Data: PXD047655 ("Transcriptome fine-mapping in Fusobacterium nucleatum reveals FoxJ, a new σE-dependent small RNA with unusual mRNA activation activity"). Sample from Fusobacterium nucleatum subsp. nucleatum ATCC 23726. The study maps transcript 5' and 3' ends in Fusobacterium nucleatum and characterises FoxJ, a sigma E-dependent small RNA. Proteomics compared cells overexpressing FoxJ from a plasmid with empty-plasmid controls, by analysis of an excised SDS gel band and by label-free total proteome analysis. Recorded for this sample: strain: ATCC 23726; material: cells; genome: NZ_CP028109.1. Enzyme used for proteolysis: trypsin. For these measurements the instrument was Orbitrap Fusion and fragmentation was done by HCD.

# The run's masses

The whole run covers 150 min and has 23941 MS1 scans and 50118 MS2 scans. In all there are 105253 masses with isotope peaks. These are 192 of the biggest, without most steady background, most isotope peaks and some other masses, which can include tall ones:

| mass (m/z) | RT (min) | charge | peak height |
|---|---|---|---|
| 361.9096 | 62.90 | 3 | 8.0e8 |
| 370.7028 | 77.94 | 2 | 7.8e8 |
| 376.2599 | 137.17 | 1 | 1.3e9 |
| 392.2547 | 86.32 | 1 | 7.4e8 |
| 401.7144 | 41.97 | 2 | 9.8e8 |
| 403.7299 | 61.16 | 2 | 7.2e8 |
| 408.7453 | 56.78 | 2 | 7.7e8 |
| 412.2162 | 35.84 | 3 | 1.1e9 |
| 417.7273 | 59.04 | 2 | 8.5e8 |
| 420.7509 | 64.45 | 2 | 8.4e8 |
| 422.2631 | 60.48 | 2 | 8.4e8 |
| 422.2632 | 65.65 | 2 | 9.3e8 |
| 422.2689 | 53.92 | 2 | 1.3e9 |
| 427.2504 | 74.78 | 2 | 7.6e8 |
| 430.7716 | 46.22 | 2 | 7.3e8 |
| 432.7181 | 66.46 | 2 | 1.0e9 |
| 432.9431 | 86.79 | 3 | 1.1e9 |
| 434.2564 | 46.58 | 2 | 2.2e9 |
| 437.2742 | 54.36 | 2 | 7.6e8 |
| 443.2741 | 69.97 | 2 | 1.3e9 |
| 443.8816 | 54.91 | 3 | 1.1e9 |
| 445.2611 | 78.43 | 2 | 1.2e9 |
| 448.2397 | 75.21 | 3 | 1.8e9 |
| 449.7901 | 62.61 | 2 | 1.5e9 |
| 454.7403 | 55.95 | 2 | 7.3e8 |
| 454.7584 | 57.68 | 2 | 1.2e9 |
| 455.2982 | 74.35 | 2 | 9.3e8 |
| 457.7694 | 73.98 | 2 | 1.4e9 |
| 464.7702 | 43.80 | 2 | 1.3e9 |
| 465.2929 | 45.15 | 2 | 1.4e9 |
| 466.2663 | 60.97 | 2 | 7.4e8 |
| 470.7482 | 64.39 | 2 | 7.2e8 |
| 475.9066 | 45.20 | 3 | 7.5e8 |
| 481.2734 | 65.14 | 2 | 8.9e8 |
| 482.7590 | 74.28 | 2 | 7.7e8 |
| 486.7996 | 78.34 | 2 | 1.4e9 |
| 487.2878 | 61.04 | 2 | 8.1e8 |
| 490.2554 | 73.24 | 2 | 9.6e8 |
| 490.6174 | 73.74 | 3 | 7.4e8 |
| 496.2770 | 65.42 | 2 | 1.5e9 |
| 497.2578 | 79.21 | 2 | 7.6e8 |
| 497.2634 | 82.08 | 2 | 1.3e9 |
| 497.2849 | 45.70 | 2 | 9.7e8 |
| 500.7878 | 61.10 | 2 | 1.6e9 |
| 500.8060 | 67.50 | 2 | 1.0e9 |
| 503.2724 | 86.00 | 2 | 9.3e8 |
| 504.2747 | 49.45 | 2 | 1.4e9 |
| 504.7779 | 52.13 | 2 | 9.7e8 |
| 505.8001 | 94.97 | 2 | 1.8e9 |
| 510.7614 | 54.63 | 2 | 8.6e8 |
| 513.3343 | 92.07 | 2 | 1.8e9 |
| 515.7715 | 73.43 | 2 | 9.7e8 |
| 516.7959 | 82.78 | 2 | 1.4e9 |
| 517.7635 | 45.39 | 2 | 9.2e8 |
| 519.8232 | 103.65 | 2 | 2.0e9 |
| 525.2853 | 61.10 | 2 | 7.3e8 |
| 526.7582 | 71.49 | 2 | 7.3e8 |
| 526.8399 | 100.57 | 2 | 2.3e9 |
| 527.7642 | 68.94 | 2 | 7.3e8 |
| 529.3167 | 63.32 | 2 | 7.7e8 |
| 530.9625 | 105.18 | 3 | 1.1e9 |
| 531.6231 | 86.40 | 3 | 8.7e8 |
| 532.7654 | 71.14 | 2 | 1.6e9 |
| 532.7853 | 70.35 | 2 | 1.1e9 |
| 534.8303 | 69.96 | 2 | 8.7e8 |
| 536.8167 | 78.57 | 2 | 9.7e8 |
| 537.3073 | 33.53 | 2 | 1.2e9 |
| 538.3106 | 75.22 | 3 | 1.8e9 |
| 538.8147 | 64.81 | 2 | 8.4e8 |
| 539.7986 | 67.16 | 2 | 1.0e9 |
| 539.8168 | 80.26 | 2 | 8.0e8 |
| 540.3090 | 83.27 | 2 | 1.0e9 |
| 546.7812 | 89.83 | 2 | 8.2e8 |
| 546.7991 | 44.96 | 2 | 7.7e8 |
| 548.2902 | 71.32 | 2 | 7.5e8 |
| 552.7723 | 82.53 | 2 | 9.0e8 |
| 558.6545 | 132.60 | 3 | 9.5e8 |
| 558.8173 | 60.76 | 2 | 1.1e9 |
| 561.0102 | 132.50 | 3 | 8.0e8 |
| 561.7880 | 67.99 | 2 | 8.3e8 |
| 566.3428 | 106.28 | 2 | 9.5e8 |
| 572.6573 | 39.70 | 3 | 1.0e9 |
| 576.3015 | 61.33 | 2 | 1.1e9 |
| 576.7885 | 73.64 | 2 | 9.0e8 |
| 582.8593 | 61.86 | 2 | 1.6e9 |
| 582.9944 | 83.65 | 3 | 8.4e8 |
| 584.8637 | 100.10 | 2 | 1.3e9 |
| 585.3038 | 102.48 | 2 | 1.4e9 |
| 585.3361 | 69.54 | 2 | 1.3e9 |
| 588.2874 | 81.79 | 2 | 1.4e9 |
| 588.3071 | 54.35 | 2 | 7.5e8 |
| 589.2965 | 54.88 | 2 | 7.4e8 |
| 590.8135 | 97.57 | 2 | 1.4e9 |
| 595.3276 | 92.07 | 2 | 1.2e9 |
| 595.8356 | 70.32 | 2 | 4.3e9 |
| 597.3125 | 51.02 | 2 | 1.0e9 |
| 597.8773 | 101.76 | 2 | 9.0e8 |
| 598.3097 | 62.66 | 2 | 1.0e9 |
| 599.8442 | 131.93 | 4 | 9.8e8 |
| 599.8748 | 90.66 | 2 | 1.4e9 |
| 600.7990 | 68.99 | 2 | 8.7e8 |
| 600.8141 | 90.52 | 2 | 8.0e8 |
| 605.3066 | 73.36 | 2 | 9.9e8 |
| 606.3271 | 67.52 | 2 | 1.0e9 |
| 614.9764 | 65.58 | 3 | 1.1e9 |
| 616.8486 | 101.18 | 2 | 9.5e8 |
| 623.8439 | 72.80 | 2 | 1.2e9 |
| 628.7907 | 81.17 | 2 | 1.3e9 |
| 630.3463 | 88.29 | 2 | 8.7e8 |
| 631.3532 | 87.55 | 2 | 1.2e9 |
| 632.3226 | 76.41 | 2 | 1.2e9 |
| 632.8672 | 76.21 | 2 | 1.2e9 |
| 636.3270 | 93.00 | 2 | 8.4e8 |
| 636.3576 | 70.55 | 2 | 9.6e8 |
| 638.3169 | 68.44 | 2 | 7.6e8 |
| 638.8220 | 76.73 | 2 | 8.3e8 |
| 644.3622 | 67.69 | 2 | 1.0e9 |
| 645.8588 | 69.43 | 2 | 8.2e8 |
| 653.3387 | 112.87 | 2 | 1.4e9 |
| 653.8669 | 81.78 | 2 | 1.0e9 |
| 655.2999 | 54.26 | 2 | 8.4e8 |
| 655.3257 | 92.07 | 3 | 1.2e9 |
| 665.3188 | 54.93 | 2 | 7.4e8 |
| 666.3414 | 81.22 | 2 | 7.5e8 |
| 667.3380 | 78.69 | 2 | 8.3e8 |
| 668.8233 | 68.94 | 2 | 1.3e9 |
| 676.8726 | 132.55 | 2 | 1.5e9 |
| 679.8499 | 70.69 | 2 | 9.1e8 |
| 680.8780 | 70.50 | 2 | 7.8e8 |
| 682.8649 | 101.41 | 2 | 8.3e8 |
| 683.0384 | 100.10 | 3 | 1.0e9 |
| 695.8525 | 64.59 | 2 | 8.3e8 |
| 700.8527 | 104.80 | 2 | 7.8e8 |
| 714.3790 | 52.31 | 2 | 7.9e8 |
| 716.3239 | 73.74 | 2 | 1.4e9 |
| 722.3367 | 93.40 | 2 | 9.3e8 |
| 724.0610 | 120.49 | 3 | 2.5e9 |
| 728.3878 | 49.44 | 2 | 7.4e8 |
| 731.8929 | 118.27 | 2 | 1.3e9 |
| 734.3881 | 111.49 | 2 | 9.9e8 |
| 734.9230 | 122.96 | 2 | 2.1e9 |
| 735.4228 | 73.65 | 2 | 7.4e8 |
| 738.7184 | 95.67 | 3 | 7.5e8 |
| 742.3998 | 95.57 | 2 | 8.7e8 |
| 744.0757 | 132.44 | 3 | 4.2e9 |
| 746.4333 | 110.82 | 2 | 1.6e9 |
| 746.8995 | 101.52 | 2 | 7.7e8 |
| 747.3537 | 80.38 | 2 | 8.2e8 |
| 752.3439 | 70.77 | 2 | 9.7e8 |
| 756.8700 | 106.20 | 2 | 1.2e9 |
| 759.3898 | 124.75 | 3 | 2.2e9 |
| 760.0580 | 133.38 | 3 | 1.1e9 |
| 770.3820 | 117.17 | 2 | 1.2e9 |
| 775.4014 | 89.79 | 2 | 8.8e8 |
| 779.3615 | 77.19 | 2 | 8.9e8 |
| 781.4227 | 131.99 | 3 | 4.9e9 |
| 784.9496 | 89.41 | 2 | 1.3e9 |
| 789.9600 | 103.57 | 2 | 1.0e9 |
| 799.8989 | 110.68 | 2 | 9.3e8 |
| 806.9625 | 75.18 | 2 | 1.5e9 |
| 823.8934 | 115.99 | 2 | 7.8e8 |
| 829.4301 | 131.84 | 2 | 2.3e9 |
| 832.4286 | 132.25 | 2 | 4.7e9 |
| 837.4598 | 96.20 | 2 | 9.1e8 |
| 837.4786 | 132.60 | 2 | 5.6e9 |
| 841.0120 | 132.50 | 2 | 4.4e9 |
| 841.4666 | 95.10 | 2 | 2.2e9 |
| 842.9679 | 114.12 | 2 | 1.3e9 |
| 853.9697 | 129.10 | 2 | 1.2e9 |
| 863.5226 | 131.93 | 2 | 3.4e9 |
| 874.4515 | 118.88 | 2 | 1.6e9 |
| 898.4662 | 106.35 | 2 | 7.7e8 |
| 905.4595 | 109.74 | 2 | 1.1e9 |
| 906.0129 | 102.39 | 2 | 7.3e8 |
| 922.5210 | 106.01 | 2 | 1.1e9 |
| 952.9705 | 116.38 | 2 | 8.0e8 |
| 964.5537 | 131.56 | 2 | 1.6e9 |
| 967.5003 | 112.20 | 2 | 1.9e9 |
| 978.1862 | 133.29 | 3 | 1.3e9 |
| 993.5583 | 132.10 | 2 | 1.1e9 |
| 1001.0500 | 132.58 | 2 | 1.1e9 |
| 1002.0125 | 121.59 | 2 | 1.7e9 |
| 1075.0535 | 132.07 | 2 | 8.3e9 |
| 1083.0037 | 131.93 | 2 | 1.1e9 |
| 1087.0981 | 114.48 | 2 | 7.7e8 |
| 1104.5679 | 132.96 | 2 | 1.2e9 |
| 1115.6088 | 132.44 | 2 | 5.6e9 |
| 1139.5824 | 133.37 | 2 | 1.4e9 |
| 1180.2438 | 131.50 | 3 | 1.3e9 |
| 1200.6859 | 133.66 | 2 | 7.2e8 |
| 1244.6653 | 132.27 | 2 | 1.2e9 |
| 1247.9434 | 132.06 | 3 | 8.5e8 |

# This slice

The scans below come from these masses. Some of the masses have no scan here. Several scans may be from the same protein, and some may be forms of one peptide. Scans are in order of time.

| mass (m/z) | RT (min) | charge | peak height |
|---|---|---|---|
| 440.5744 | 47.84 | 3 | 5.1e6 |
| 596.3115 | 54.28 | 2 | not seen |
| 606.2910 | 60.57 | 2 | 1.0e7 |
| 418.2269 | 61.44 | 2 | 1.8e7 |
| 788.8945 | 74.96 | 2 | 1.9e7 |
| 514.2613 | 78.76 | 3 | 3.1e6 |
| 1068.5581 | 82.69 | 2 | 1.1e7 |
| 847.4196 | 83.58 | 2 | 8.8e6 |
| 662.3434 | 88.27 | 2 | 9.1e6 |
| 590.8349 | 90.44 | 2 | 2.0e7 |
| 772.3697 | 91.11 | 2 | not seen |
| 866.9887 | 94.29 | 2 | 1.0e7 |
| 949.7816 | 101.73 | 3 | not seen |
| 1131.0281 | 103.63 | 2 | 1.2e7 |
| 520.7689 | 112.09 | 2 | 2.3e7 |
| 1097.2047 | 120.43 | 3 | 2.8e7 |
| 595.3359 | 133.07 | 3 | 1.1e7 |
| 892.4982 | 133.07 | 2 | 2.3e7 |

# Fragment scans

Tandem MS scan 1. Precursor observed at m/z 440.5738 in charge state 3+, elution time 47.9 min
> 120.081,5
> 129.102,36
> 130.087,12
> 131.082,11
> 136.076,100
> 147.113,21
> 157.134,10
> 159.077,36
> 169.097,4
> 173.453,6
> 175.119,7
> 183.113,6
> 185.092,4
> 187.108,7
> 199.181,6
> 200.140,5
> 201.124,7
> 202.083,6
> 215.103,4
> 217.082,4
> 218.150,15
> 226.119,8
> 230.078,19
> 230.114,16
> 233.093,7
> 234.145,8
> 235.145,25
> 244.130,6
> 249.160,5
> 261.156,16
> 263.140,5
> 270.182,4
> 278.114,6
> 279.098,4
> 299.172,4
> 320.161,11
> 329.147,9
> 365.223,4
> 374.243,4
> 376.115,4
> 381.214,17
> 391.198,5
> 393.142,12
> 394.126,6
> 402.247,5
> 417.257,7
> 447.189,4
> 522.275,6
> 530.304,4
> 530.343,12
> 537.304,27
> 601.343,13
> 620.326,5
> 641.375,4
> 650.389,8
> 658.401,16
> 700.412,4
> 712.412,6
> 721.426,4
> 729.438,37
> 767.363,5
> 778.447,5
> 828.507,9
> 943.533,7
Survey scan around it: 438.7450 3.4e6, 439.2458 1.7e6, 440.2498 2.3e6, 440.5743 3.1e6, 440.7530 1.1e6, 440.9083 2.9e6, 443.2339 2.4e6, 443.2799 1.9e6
Annotation:
147.11	y1 +K
417.26	y3 +NR
530.34	y4 +L
658.40	y5 +Q
729.44	y6 +A
365.22	y6(2+)
828.51	y7 +V
943.53	y8 +D
263.14	b2 +VY
129.10	y1-H2O
130.09	y1-NH3
641.38	y5-NH3
712.41	y6-NH3
235.15	a2
299.17	VAQ internal
329.15	NDV internal
393.14	YND internal
136.08	immonium Y
Proposed peptide: VYNDVAQLNRK (prob. 0.95)
Protein: DUF2207 domain-containing protein (HMPREF0397_0905, D5RCH0)

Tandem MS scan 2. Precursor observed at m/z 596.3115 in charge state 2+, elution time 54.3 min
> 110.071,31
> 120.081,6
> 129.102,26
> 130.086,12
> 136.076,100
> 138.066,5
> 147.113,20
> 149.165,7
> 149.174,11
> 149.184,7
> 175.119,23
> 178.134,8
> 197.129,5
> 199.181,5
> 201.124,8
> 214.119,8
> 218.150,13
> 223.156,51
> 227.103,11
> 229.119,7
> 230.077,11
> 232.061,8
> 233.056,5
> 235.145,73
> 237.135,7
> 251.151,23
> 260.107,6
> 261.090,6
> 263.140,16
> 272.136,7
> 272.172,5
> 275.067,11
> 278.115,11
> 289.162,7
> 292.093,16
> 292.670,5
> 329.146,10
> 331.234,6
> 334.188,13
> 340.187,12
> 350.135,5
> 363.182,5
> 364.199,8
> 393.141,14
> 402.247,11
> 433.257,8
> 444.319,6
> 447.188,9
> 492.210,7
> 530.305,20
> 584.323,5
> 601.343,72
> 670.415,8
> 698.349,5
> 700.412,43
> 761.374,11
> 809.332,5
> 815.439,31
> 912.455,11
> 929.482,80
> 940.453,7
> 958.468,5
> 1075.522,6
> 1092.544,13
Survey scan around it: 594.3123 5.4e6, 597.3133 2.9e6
Compared with scan 1, the neutral mass is about 128.09 Da lighter. The peaks in common include that scan's b2. Moved by the same mass: that scan's y3 to 289.16 (y2 here), y4 to 402.25 (y3 here), y5 to 530.31 (y4 here), y6 to 601.34 (y5 here), y7 to 700.41 (y6 here).
Annotation:
175.12	y1 +R
289.16	y2 +N
402.25	y3 +L
530.31	y4 +Q
601.34	y5 +A
700.41	y6 +V
815.44	y7 +D
929.48	y8 +N
1092.54	y9 +Y
263.14	b2 +VY
492.21	b4 +ND
272.14	y2-NH3
912.46	y8-NH3
1075.52	y9-NH3
235.15	a2
230.08	ND internal
278.12	YN internal
329.15	NDV internal
393.14	YND internal
136.08	immonium Y
Proposed peptide: VYNDVAQLNR (prob. 0.99)
Protein: DUF2207 domain-containing protein (HMPREF0397_0905, D5RCH0)

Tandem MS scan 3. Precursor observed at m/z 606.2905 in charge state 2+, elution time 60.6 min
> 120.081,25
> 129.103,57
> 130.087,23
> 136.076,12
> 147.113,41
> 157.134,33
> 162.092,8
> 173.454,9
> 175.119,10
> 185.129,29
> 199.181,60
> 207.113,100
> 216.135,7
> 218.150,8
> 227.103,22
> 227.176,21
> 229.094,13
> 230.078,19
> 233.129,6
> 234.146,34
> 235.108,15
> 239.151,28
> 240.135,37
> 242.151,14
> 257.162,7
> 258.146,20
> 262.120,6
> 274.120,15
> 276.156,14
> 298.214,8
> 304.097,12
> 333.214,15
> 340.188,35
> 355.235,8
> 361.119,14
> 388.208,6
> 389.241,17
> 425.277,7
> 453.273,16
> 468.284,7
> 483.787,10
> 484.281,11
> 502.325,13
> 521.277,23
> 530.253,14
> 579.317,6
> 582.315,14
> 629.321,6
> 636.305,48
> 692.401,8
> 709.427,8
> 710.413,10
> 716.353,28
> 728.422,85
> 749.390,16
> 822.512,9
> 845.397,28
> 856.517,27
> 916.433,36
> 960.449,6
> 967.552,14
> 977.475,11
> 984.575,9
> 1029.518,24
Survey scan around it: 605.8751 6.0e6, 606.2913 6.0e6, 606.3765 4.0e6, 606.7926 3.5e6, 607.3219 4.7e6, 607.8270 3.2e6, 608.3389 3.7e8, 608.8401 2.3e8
Annotation:
147.11	y1 +K
234.15	y2 +S
333.21	y3 +V
521.28	y5 +GM
636.31	y6 +N[+0.9840]
749.39	y7 +L
977.48	y9 +NN
235.11	b2 +SF
129.10	y1-H2O
130.09	y1-NH3
216.14	y2-H2O
960.45	y9-NH3
207.11	a2
304.10	N[+0.9840]GM internal
120.08	immonium F
Proposed peptide: SFNNLN[+0.9840]GMVSK (prob. 0.99)
Protein: DUF2207 domain-containing protein (HMPREF0397_0905, D5RCH0)

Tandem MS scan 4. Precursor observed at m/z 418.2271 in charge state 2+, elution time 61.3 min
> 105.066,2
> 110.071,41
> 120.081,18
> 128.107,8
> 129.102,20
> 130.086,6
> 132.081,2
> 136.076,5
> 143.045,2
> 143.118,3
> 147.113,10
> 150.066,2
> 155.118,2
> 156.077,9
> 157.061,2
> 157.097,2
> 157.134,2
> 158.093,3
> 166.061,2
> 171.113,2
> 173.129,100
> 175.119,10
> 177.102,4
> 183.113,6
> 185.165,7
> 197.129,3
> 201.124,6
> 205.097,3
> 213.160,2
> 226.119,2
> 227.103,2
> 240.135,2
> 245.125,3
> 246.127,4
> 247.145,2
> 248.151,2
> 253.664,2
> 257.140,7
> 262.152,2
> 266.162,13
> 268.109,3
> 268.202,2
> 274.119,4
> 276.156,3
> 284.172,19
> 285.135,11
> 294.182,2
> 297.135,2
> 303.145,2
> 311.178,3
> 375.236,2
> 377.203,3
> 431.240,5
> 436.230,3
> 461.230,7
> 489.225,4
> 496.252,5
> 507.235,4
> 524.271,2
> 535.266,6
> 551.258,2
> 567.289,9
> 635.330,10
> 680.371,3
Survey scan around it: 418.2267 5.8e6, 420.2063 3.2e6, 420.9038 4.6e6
Annotation: no assignments
Proposed peptide: none found

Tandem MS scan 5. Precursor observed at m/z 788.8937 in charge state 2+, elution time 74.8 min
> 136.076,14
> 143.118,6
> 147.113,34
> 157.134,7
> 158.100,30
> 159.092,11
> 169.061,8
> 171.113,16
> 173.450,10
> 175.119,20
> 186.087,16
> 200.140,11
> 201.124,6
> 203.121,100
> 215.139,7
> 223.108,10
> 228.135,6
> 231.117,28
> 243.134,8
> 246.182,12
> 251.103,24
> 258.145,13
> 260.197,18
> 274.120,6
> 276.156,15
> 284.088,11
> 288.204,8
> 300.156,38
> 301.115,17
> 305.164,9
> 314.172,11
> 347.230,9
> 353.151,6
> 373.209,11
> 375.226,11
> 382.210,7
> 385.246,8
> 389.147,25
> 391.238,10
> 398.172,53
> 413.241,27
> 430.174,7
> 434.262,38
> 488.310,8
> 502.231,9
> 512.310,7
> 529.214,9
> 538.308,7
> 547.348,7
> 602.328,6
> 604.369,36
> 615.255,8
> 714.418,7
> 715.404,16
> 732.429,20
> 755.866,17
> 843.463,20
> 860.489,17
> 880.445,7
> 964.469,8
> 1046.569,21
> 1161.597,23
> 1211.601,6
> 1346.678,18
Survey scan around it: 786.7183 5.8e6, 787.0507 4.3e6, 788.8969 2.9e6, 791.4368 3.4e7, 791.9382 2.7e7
Annotation:
147.11	y1 +K
246.18	y2 +V
347.23	y3 +T
434.26	y4 +S
547.35	y5 +I
604.37	y6 +G
732.43	y7 +Q
860.49	y8 +Q
1046.57	y9 +W
1161.60	y10 +D
1346.68	y12 +GQ
231.12	b2 +MV
714.42	y7-H2O
715.40	y7-NH3
843.46	y8-NH3
203.12	a2
143.12	GI-CO internal
171.11	GI internal
186.09	GQ internal
201.12	IS internal
258.15	GIS internal
301.12	GQD internal
430.17	QDW internal
159.09	immonium W
Proposed peptide: MVGQDWQQGISTVK (prob. 0.99)
Protein: DUF2207 domain-containing protein (HMPREF0397_0905, D5RCH0)

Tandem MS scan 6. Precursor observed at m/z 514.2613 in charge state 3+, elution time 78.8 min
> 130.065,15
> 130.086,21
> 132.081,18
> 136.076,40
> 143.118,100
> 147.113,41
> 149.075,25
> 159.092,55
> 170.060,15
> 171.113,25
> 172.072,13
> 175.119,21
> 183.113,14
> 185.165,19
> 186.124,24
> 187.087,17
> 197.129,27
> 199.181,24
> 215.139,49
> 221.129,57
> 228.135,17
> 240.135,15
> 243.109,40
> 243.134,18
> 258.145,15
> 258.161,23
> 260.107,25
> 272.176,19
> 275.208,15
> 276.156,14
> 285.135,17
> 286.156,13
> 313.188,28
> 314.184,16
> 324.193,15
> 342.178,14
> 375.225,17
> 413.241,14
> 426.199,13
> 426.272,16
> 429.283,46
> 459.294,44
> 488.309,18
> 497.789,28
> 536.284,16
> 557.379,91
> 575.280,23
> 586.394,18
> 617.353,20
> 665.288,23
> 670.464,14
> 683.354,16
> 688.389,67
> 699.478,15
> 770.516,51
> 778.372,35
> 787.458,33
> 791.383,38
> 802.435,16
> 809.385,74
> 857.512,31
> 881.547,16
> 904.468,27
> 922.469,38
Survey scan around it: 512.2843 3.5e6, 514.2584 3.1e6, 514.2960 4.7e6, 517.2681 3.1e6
Annotation:
147.11	y1 +K
791.38	y6
904.47	y7 +I
130.09	y1-NH3
136.08	immonium Y
159.09	immonium W
Proposed peptide: WSSYIINEMNRK (prob. 0.90)
Protein: DUF2207 domain-containing protein (HMPREF0397_0905, D5RCH0)

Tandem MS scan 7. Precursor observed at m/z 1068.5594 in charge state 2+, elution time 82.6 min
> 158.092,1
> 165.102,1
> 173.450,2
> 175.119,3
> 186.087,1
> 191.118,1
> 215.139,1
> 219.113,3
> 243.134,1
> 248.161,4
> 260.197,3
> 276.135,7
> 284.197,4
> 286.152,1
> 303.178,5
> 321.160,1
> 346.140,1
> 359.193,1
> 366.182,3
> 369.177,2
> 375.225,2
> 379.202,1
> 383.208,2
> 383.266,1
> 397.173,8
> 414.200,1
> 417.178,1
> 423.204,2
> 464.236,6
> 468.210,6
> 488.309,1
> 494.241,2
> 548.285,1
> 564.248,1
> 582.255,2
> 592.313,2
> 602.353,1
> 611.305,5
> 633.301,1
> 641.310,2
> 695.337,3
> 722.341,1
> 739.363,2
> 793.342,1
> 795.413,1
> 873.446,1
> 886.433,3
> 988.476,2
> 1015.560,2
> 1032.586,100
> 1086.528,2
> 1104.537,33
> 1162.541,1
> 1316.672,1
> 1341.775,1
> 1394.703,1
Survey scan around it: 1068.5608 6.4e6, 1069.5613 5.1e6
Annotation:
248.16	y2 +TK
379.20	y3 +M
592.31	y6 +GGV
548.29	b4
873.45	b7 +LPD
988.48	b8 +D
1162.54	b10 +SS
Proposed peptide: YLRDLPDDSSPALVGGVMTK selected as M+2 (prob. 0.80)
Protein: DUF2207 domain-containing protein (HMPREF0397_0905, D5RCH0), if the peptide is right

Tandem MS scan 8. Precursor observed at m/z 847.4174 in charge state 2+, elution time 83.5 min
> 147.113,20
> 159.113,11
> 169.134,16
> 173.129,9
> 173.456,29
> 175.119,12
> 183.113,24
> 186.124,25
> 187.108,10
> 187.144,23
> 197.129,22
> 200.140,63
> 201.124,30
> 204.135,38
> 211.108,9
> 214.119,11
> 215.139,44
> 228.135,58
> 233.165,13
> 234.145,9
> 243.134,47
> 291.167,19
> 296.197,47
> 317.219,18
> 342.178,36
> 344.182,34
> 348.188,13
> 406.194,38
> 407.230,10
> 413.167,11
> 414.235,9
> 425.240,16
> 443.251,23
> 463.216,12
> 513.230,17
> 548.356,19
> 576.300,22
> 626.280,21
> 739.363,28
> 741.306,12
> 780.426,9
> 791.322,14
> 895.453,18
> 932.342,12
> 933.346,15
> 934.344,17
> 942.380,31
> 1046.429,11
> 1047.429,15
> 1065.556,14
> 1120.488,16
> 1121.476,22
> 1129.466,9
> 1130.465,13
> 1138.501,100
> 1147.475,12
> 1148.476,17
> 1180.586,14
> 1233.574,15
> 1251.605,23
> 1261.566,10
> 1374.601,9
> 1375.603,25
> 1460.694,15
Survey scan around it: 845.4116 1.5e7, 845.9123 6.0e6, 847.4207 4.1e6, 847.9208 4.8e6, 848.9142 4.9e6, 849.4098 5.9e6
Annotation:
147.11	y1 +K
234.15	y2 +S
348.19	y3 +N
463.22	y4 +D
626.28	y5 +Y
741.31	y6 +D
942.38	y8 +SN
1138.50	y10 +PV
201.12	b2 +VT
443.25	b4 +IE
1460.69	b13
1120.49	y10-H2O
1121.48	y10-NH3
1233.57	y11-H2O
183.11	b2-H2O
296.20	b3-H2O
425.24	b4-H2O
173.13	a2
344.18	TIE internal
513.23	PVSND internal
Proposed peptide: VTIELPVSNDYDNSK (prob. 0.99)
Protein: DUF2207 domain-containing protein (HMPREF0397_0905, D5RCH0)

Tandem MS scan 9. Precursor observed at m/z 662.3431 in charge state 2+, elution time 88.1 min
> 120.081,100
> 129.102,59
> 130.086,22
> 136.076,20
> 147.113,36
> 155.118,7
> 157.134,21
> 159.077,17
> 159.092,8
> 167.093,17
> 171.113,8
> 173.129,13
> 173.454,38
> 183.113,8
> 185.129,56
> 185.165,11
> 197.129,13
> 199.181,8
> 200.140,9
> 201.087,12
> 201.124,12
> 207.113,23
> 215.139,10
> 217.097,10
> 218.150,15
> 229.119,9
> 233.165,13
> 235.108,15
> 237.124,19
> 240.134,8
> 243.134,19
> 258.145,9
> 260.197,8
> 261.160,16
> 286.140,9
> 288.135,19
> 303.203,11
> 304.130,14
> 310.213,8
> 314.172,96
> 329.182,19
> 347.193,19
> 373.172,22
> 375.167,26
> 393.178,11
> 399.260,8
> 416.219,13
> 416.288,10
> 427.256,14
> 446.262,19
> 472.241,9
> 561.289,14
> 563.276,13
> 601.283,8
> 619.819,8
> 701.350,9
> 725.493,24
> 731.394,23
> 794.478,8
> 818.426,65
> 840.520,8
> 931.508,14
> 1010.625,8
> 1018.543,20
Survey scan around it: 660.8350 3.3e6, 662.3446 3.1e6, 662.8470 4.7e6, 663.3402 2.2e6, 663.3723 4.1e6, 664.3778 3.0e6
Annotation:
147.11	y1 +K
218.15	y2 +A
347.19	y3 +E
446.26	y4 +V
561.29	y5 +D
731.39	y7 +GL
818.43	y8 +S
931.51	y9 +I
1018.54	y10 +S
159.08	b2 +AS
393.18	b4 +FS
129.10	y1-H2O
130.09	y1-NH3
200.14	y2-H2O
201.12	y2-NH3
329.18	y3-H2O
288.14	b3-H2O
375.17	b4-H2O
240.13	ISG-H2O internal
258.15	ISG internal
286.14	GLD internal
373.17	SGLD internal
120.08	immonium F
Proposed peptide: ASFSISGLDVEAK (prob. 0.99)
Protein: DUF2207 domain-containing protein (HMPREF0397_0905, D5RCH0)

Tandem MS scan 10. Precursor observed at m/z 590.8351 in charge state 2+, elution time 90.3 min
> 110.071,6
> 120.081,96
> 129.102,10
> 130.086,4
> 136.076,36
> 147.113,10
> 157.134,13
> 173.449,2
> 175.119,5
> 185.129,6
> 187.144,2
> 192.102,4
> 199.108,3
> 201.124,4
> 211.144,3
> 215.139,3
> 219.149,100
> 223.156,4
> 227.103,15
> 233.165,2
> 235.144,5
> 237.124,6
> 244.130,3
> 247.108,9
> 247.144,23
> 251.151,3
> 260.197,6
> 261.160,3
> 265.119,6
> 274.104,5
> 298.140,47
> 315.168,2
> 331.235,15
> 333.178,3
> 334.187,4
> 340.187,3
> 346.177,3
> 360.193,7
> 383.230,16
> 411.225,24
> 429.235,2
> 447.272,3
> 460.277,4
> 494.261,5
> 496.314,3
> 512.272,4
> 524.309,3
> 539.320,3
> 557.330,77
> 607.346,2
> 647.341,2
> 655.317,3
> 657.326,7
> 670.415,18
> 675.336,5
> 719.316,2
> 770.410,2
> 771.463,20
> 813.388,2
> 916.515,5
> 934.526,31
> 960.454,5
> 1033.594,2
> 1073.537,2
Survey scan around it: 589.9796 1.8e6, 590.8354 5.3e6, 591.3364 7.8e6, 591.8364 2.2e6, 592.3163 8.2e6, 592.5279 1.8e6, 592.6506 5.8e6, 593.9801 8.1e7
Annotation:
147.11	y1 +K
260.20	y2 +I
331.24	y3 +A
460.28	y4 +E
557.33	y5 +P
670.42	y6 +L
771.46	y7 +T
934.53	y8 +Y
1033.59	y9 +V
247.14	b2 +FV
129.10	y1-H2O
130.09	y1-NH3
539.32	y5-H2O
916.52	y8-H2O
219.15	a2
157.13	AI-CO internal
185.13	AI internal
187.14	TL-CO internal
199.11	PE-CO internal
211.14	LP internal
215.14	TL internal
227.10	PE internal
237.12	YT-CO internal
247.11	YT-H2O internal
265.12	YT internal
298.14	PEA internal
340.19	LPE internal
411.23	LPEA internal
120.08	immonium F
136.08	immonium Y
Proposed peptide: FVYTLPEAIK (prob. 0.99)
Protein: DUF2207 domain-containing protein (HMPREF0397_0905, D5RCH0)

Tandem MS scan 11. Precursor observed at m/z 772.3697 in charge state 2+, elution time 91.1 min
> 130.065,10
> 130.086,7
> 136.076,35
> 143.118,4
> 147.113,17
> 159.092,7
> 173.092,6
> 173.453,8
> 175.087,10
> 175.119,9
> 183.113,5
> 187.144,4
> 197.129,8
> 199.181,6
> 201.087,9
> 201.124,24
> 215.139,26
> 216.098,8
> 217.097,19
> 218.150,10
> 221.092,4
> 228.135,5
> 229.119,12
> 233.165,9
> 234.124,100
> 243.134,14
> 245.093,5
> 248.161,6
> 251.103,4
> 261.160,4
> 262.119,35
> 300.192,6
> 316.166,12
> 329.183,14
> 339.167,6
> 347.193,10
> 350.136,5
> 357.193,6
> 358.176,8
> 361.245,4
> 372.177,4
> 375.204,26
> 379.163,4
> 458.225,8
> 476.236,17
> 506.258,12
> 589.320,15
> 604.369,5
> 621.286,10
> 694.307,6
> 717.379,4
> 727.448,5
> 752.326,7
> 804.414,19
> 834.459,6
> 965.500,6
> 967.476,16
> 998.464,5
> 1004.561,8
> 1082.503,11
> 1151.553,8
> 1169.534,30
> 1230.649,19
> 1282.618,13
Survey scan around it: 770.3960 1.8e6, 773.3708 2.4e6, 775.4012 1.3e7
Annotation:
147.11	y1 +K
218.15	y2 +A
347.19	y3 +E
476.24	y4 +E
589.32	y5 +L
717.38	y6 +Q
804.41	y7 +S
967.48	y8 +Y
1082.50	y9 +D
1169.53	y10 +S
1282.62	y11 +L
262.12	b2 +NF
375.20	b3 +L
130.09	y1-NH3
201.12	y2-NH3
329.18	y3-H2O
458.23	y4-H2O
245.09	b2-NH3
357.19	b3-H2O
358.18	b3-NH3
234.12	a2
173.09	EA-CO internal
201.09	EA internal
215.14	LE-CO internal
216.10	SQ internal
233.17	FL-CO internal
243.13	LE internal
251.10	YS internal
261.16	FL internal
372.18	LEE internal
379.16	YSQ internal
136.08	immonium Y
Proposed peptide: NFLSDYSQLEEAK (prob. 0.99)
Protein: DUF2207 domain-containing protein (HMPREF0397_0905, D5RCH0)

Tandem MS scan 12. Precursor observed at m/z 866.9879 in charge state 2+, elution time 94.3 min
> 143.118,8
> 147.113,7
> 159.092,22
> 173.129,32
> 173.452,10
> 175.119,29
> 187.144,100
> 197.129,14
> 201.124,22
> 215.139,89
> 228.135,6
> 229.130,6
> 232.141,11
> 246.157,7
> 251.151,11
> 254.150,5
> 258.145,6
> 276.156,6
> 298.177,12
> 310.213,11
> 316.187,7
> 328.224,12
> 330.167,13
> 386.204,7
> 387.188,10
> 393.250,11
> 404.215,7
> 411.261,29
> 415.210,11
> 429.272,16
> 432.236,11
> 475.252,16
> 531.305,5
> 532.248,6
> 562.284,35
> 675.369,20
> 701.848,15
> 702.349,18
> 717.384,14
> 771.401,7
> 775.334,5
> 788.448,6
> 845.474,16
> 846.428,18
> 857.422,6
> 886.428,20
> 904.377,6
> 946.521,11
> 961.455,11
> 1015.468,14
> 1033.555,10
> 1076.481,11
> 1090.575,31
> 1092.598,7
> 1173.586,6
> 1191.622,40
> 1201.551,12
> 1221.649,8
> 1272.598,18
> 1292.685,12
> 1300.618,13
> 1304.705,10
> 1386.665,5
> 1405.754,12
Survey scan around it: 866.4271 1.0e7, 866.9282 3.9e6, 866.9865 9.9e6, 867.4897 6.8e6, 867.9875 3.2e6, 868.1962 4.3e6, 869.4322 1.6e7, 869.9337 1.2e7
Annotation:
147.11	y1 +K
276.16	y2 +E
404.22	y3 +Q
475.25	y4 +A
562.28	y5 +S
675.37	y6 +L
788.45	y7 +L
845.47	y8 +G
946.52	y9 +T
1033.56	y10 +S
1090.58	y11 +G
1191.62	y12 +T
1304.71	y13 +L
1405.75	y14 +T
215.14	b2 +TI
328.22	b3 +I
429.27	b4 +T
258.15	y2-H2O
386.20	y3-H2O
387.19	y3-NH3
197.13	b2-H2O
310.21	b3-H2O
411.26	b4-H2O
187.14	a2
298.18	TLT-H2O internal
316.19	TLT internal
Proposed peptide: TIITLTGSTGLLSAQEK (prob. 0.99)
Protein: DUF2207 domain-containing protein (HMPREF0397_0905, D5RCH0)
Further peaks fit a co-eluting peptide: SIELGRDDEWVWAR, 2+, precursor 866.43. Ions: y1 175.12, b2 201.12, y2 246.16, b3 330.17, y3 432.24, y4 531.31, y5 717.38, b7 771.40, y6 846.43, b8 886.43, y7 961.46, b9 1015.47, y8 1076.48, b10 1201.55, b11 1300.62

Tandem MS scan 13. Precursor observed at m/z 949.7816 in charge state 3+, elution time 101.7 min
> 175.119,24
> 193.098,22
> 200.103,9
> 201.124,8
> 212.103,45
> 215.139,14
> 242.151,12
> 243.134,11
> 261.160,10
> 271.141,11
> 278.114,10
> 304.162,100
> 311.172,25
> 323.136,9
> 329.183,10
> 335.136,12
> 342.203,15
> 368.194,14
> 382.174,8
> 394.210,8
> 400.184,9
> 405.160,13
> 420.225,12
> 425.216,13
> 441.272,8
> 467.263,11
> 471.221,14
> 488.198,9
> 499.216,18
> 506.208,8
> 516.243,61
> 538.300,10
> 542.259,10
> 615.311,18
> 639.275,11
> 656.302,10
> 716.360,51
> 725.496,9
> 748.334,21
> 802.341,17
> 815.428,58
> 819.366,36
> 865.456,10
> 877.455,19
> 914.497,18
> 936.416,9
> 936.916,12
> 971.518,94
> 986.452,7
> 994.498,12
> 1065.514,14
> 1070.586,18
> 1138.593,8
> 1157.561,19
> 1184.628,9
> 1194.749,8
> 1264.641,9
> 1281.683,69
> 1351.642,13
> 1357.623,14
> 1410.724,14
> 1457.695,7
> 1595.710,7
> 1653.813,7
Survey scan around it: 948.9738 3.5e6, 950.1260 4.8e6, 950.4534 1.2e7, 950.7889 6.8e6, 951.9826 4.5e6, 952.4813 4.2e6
Annotation:
175.12	y1 +R
425.22	y3 +SY
538.30	y4 +I
865.46	y7 +NNV
994.50	y8 +E
1157.56	y9 +Y
1351.64	y11 +GH
1595.71	y13 +DE
936.42	y15(2+) +FE
278.11	b3 +GYG
335.14	b4 +G
193.10	a2
936.92	y15(2+) M+1
Proposed peptide: GYGGITSLQVFEDEGHYENNVISYR (prob. 0.90)
Protein: DUF2207 domain-containing protein (HMPREF0397_0905, D5RCH0)
Further peaks fit a co-eluting peptide: AGAAEAANYPFC[+57.0215]TIEPNVGVVTVPDER, 3+, precursor 949.79. Ions: b3 200.10, b4 271.14, y2 304.16, b5 400.18, b6 471.22, y4 516.24, b7 542.26, y5 615.31, b8 656.30, y6 716.36, y7 815.43, b9 819.37, y8 914.50, y9 971.52, y10 1070.59, y11 1184.63, y12 1281.68, y13 1410.72

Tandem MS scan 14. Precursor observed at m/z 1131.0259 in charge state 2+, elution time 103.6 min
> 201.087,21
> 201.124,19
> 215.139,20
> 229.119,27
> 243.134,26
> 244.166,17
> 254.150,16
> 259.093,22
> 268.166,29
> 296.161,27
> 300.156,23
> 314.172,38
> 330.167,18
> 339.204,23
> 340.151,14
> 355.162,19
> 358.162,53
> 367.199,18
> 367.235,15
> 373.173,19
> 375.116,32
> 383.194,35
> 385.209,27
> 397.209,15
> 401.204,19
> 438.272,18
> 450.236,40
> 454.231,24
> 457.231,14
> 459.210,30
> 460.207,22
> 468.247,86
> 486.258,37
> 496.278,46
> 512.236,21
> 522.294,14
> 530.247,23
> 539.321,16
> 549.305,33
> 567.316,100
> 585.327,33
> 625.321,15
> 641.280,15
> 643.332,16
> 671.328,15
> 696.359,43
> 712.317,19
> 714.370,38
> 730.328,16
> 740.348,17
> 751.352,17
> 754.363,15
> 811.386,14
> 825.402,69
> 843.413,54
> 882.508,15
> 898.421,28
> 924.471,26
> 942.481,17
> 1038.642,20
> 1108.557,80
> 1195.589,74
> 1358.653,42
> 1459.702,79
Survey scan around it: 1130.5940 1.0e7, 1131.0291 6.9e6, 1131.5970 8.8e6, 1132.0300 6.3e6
Annotation:
751.35	y6
898.42	y7 +F
1108.56	y9 +PI
1195.59	y10 +S
1358.65	y11 +Y
1459.70	y12 +T
375.12	b4
Proposed peptide: DSDGISNITYSPIFNNNFSR (prob. 0.90)
Protein: DUF2207 domain-containing protein (HMPREF0397_0905, D5RCH0)

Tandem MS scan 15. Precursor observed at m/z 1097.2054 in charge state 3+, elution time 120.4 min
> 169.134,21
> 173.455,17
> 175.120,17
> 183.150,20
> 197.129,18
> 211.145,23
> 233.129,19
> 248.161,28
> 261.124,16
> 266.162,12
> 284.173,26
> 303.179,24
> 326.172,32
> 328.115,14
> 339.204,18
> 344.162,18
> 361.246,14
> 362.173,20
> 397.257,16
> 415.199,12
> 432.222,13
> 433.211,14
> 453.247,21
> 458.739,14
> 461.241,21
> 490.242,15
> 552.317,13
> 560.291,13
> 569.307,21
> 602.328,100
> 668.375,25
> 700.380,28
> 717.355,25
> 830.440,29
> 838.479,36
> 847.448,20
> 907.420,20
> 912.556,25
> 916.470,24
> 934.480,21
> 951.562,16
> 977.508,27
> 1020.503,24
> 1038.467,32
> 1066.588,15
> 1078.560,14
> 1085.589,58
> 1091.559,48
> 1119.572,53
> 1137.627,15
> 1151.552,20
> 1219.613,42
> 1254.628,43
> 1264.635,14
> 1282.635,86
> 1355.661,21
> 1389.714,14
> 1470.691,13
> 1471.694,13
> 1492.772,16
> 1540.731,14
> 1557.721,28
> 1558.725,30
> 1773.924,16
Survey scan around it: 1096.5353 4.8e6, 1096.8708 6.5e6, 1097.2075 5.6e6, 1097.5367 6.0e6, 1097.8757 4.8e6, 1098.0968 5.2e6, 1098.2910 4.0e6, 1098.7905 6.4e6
Annotation:
175.12	y1 +R
303.18	y2 +Q
432.22	y3 +E
602.33	y5 +GL
717.36	y6 +D
830.44	y7 +L
977.51	y8 +F
1091.56	y9 +N
1355.66	y11 +TY
1470.69	y12 +D
211.15	b2 +IP
1151.55	b11
415.20	y3-NH3
183.15	a2
344.16	PYT-H2O internal
362.17	PYT internal
433.21	PYTA internal
1471.69	y12 M+1
Proposed peptide: IPYTAFAGNESTPVDKKDTYNFLDGLEQR (prob. 0.90)
Protein: Autotransporter-associated N-terminal domain-containing protein (EII28_10765, A0A3P1VKZ7)
Further peaks fit a co-eluting peptide: RDIPMYMIVYPLQNVITK, 2+, precursor 1097.59. Ions: y2 248.16, y3 361.25, b7 907.42, y8 912.56, b8 1020.50, b9 1119.57, b10 1282.64, b12 1492.77

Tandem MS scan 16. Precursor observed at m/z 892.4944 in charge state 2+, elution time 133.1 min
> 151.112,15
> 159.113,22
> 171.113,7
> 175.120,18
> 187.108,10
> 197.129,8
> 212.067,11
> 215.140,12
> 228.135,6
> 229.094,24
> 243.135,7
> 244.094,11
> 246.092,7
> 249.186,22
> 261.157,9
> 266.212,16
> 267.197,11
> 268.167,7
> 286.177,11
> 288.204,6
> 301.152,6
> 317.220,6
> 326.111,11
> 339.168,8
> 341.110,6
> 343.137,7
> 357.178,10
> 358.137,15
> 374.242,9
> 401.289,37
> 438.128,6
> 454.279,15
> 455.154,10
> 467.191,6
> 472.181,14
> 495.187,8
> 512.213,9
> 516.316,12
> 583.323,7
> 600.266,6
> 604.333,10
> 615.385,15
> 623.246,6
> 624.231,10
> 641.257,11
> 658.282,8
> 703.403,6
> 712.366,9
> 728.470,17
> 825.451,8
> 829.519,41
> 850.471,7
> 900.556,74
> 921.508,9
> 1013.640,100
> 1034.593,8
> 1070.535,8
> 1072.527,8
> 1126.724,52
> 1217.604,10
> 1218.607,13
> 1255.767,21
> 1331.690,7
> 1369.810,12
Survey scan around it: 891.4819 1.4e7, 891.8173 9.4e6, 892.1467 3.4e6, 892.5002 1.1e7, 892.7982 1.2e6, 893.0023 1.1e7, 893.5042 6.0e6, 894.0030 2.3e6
Annotation:
175.12	y1 +R
288.20	y2 +I
401.29	y3 +L
516.32	y4 +D
615.39	y5 +V
728.47	y6 +I
829.52	y7 +T
900.56	y8 +A
1013.64	y9 +L
1126.72	y10 +I
1255.77	y11 +E
1369.81	y12 +N
187.11	b2 +SV
301.15	b3 +N
658.28	b6 +NNE
512.21	b5-NH3
641.26	b6-NH3
159.11	a2
197.13	TI-H2O internal
215.14	TI internal
229.09	NN internal
243.14	EI internal
244.09	NE internal
268.17	LAT-H2O internal
286.18	LAT internal
339.17	NEI-H2O internal
343.14	NNN internal
357.18	NEI internal
358.14	NNE internal
472.18	NNNE internal
Proposed peptide: SVNNNEILATIVDLIR (prob. 0.90)
Protein: DUF2207 domain-containing protein (HMPREF0397_0905, D5RCH0)

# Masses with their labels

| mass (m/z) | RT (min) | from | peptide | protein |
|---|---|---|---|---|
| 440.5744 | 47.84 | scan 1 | VYNDVAQLNRK | DUF2207 domain-containing protein (D5RCH0) |
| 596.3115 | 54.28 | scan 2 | VYNDVAQLNR | DUF2207 domain-containing protein (D5RCH0) |
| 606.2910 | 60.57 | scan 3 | SFNNLN[+0.9840]GMVSK | DUF2207 domain-containing protein (D5RCH0) |
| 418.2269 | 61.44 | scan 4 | unknown | - |
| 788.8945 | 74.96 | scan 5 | MVGQDWQQGISTVK | DUF2207 domain-containing protein (D5RCH0) |
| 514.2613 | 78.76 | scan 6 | WSSYIINEMNRK | DUF2207 domain-containing protein (D5RCH0) |
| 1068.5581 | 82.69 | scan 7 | YLRDLPDDSSPALVGGVMTK selected as M+2 (uncertain) | DUF2207 domain-containing protein (D5RCH0), if the peptide is right |
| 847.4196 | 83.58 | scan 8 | VTIELPVSNDYDNSK | DUF2207 domain-containing protein (D5RCH0) |
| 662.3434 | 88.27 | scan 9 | ASFSISGLDVEAK | DUF2207 domain-containing protein (D5RCH0) |
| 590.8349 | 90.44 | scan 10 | FVYTLPEAIK | DUF2207 domain-containing protein (D5RCH0) |
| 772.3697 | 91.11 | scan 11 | NFLSDYSQLEEAK | DUF2207 domain-containing protein (D5RCH0) |
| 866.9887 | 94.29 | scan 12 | TIITLTGSTGLLSAQEK | DUF2207 domain-containing protein (D5RCH0) |
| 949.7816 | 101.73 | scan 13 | GYGGITSLQVFEDEGHYENNVISYR | DUF2207 domain-containing protein (D5RCH0) |
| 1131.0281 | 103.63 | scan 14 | DSDGISNITYSPIFNNNFSR | DUF2207 domain-containing protein (D5RCH0) |
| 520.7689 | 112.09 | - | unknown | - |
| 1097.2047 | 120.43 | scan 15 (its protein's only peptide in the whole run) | IPYTAFAGNESTPVDKKDTYNFLDGLEQR | Autotransporter-associated N-terminal domain-containing protein (A0A3P1VKZ7) (rests on one peptide) |
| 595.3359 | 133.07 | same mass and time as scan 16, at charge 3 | SVNNNEILATIVDLIR | DUF2207 domain-containing protein (D5RCH0) |
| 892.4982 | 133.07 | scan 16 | SVNNNEILATIVDLIR | DUF2207 domain-containing protein (D5RCH0) |

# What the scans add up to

- Scans 1, 2, 3, 5, 6, 8, 9, 10, 11, 12, 13, 14 and 16: 13 peptides of DUF2207 domain-containing protein (HMPREF0397_0905, D5RCH0). These scans cover residues 21-33, 64-88, 121-170, 318-333, 346-362, 400-411, 485-497 and 535-565 of its 606 residues. Scan 7 may belong here too.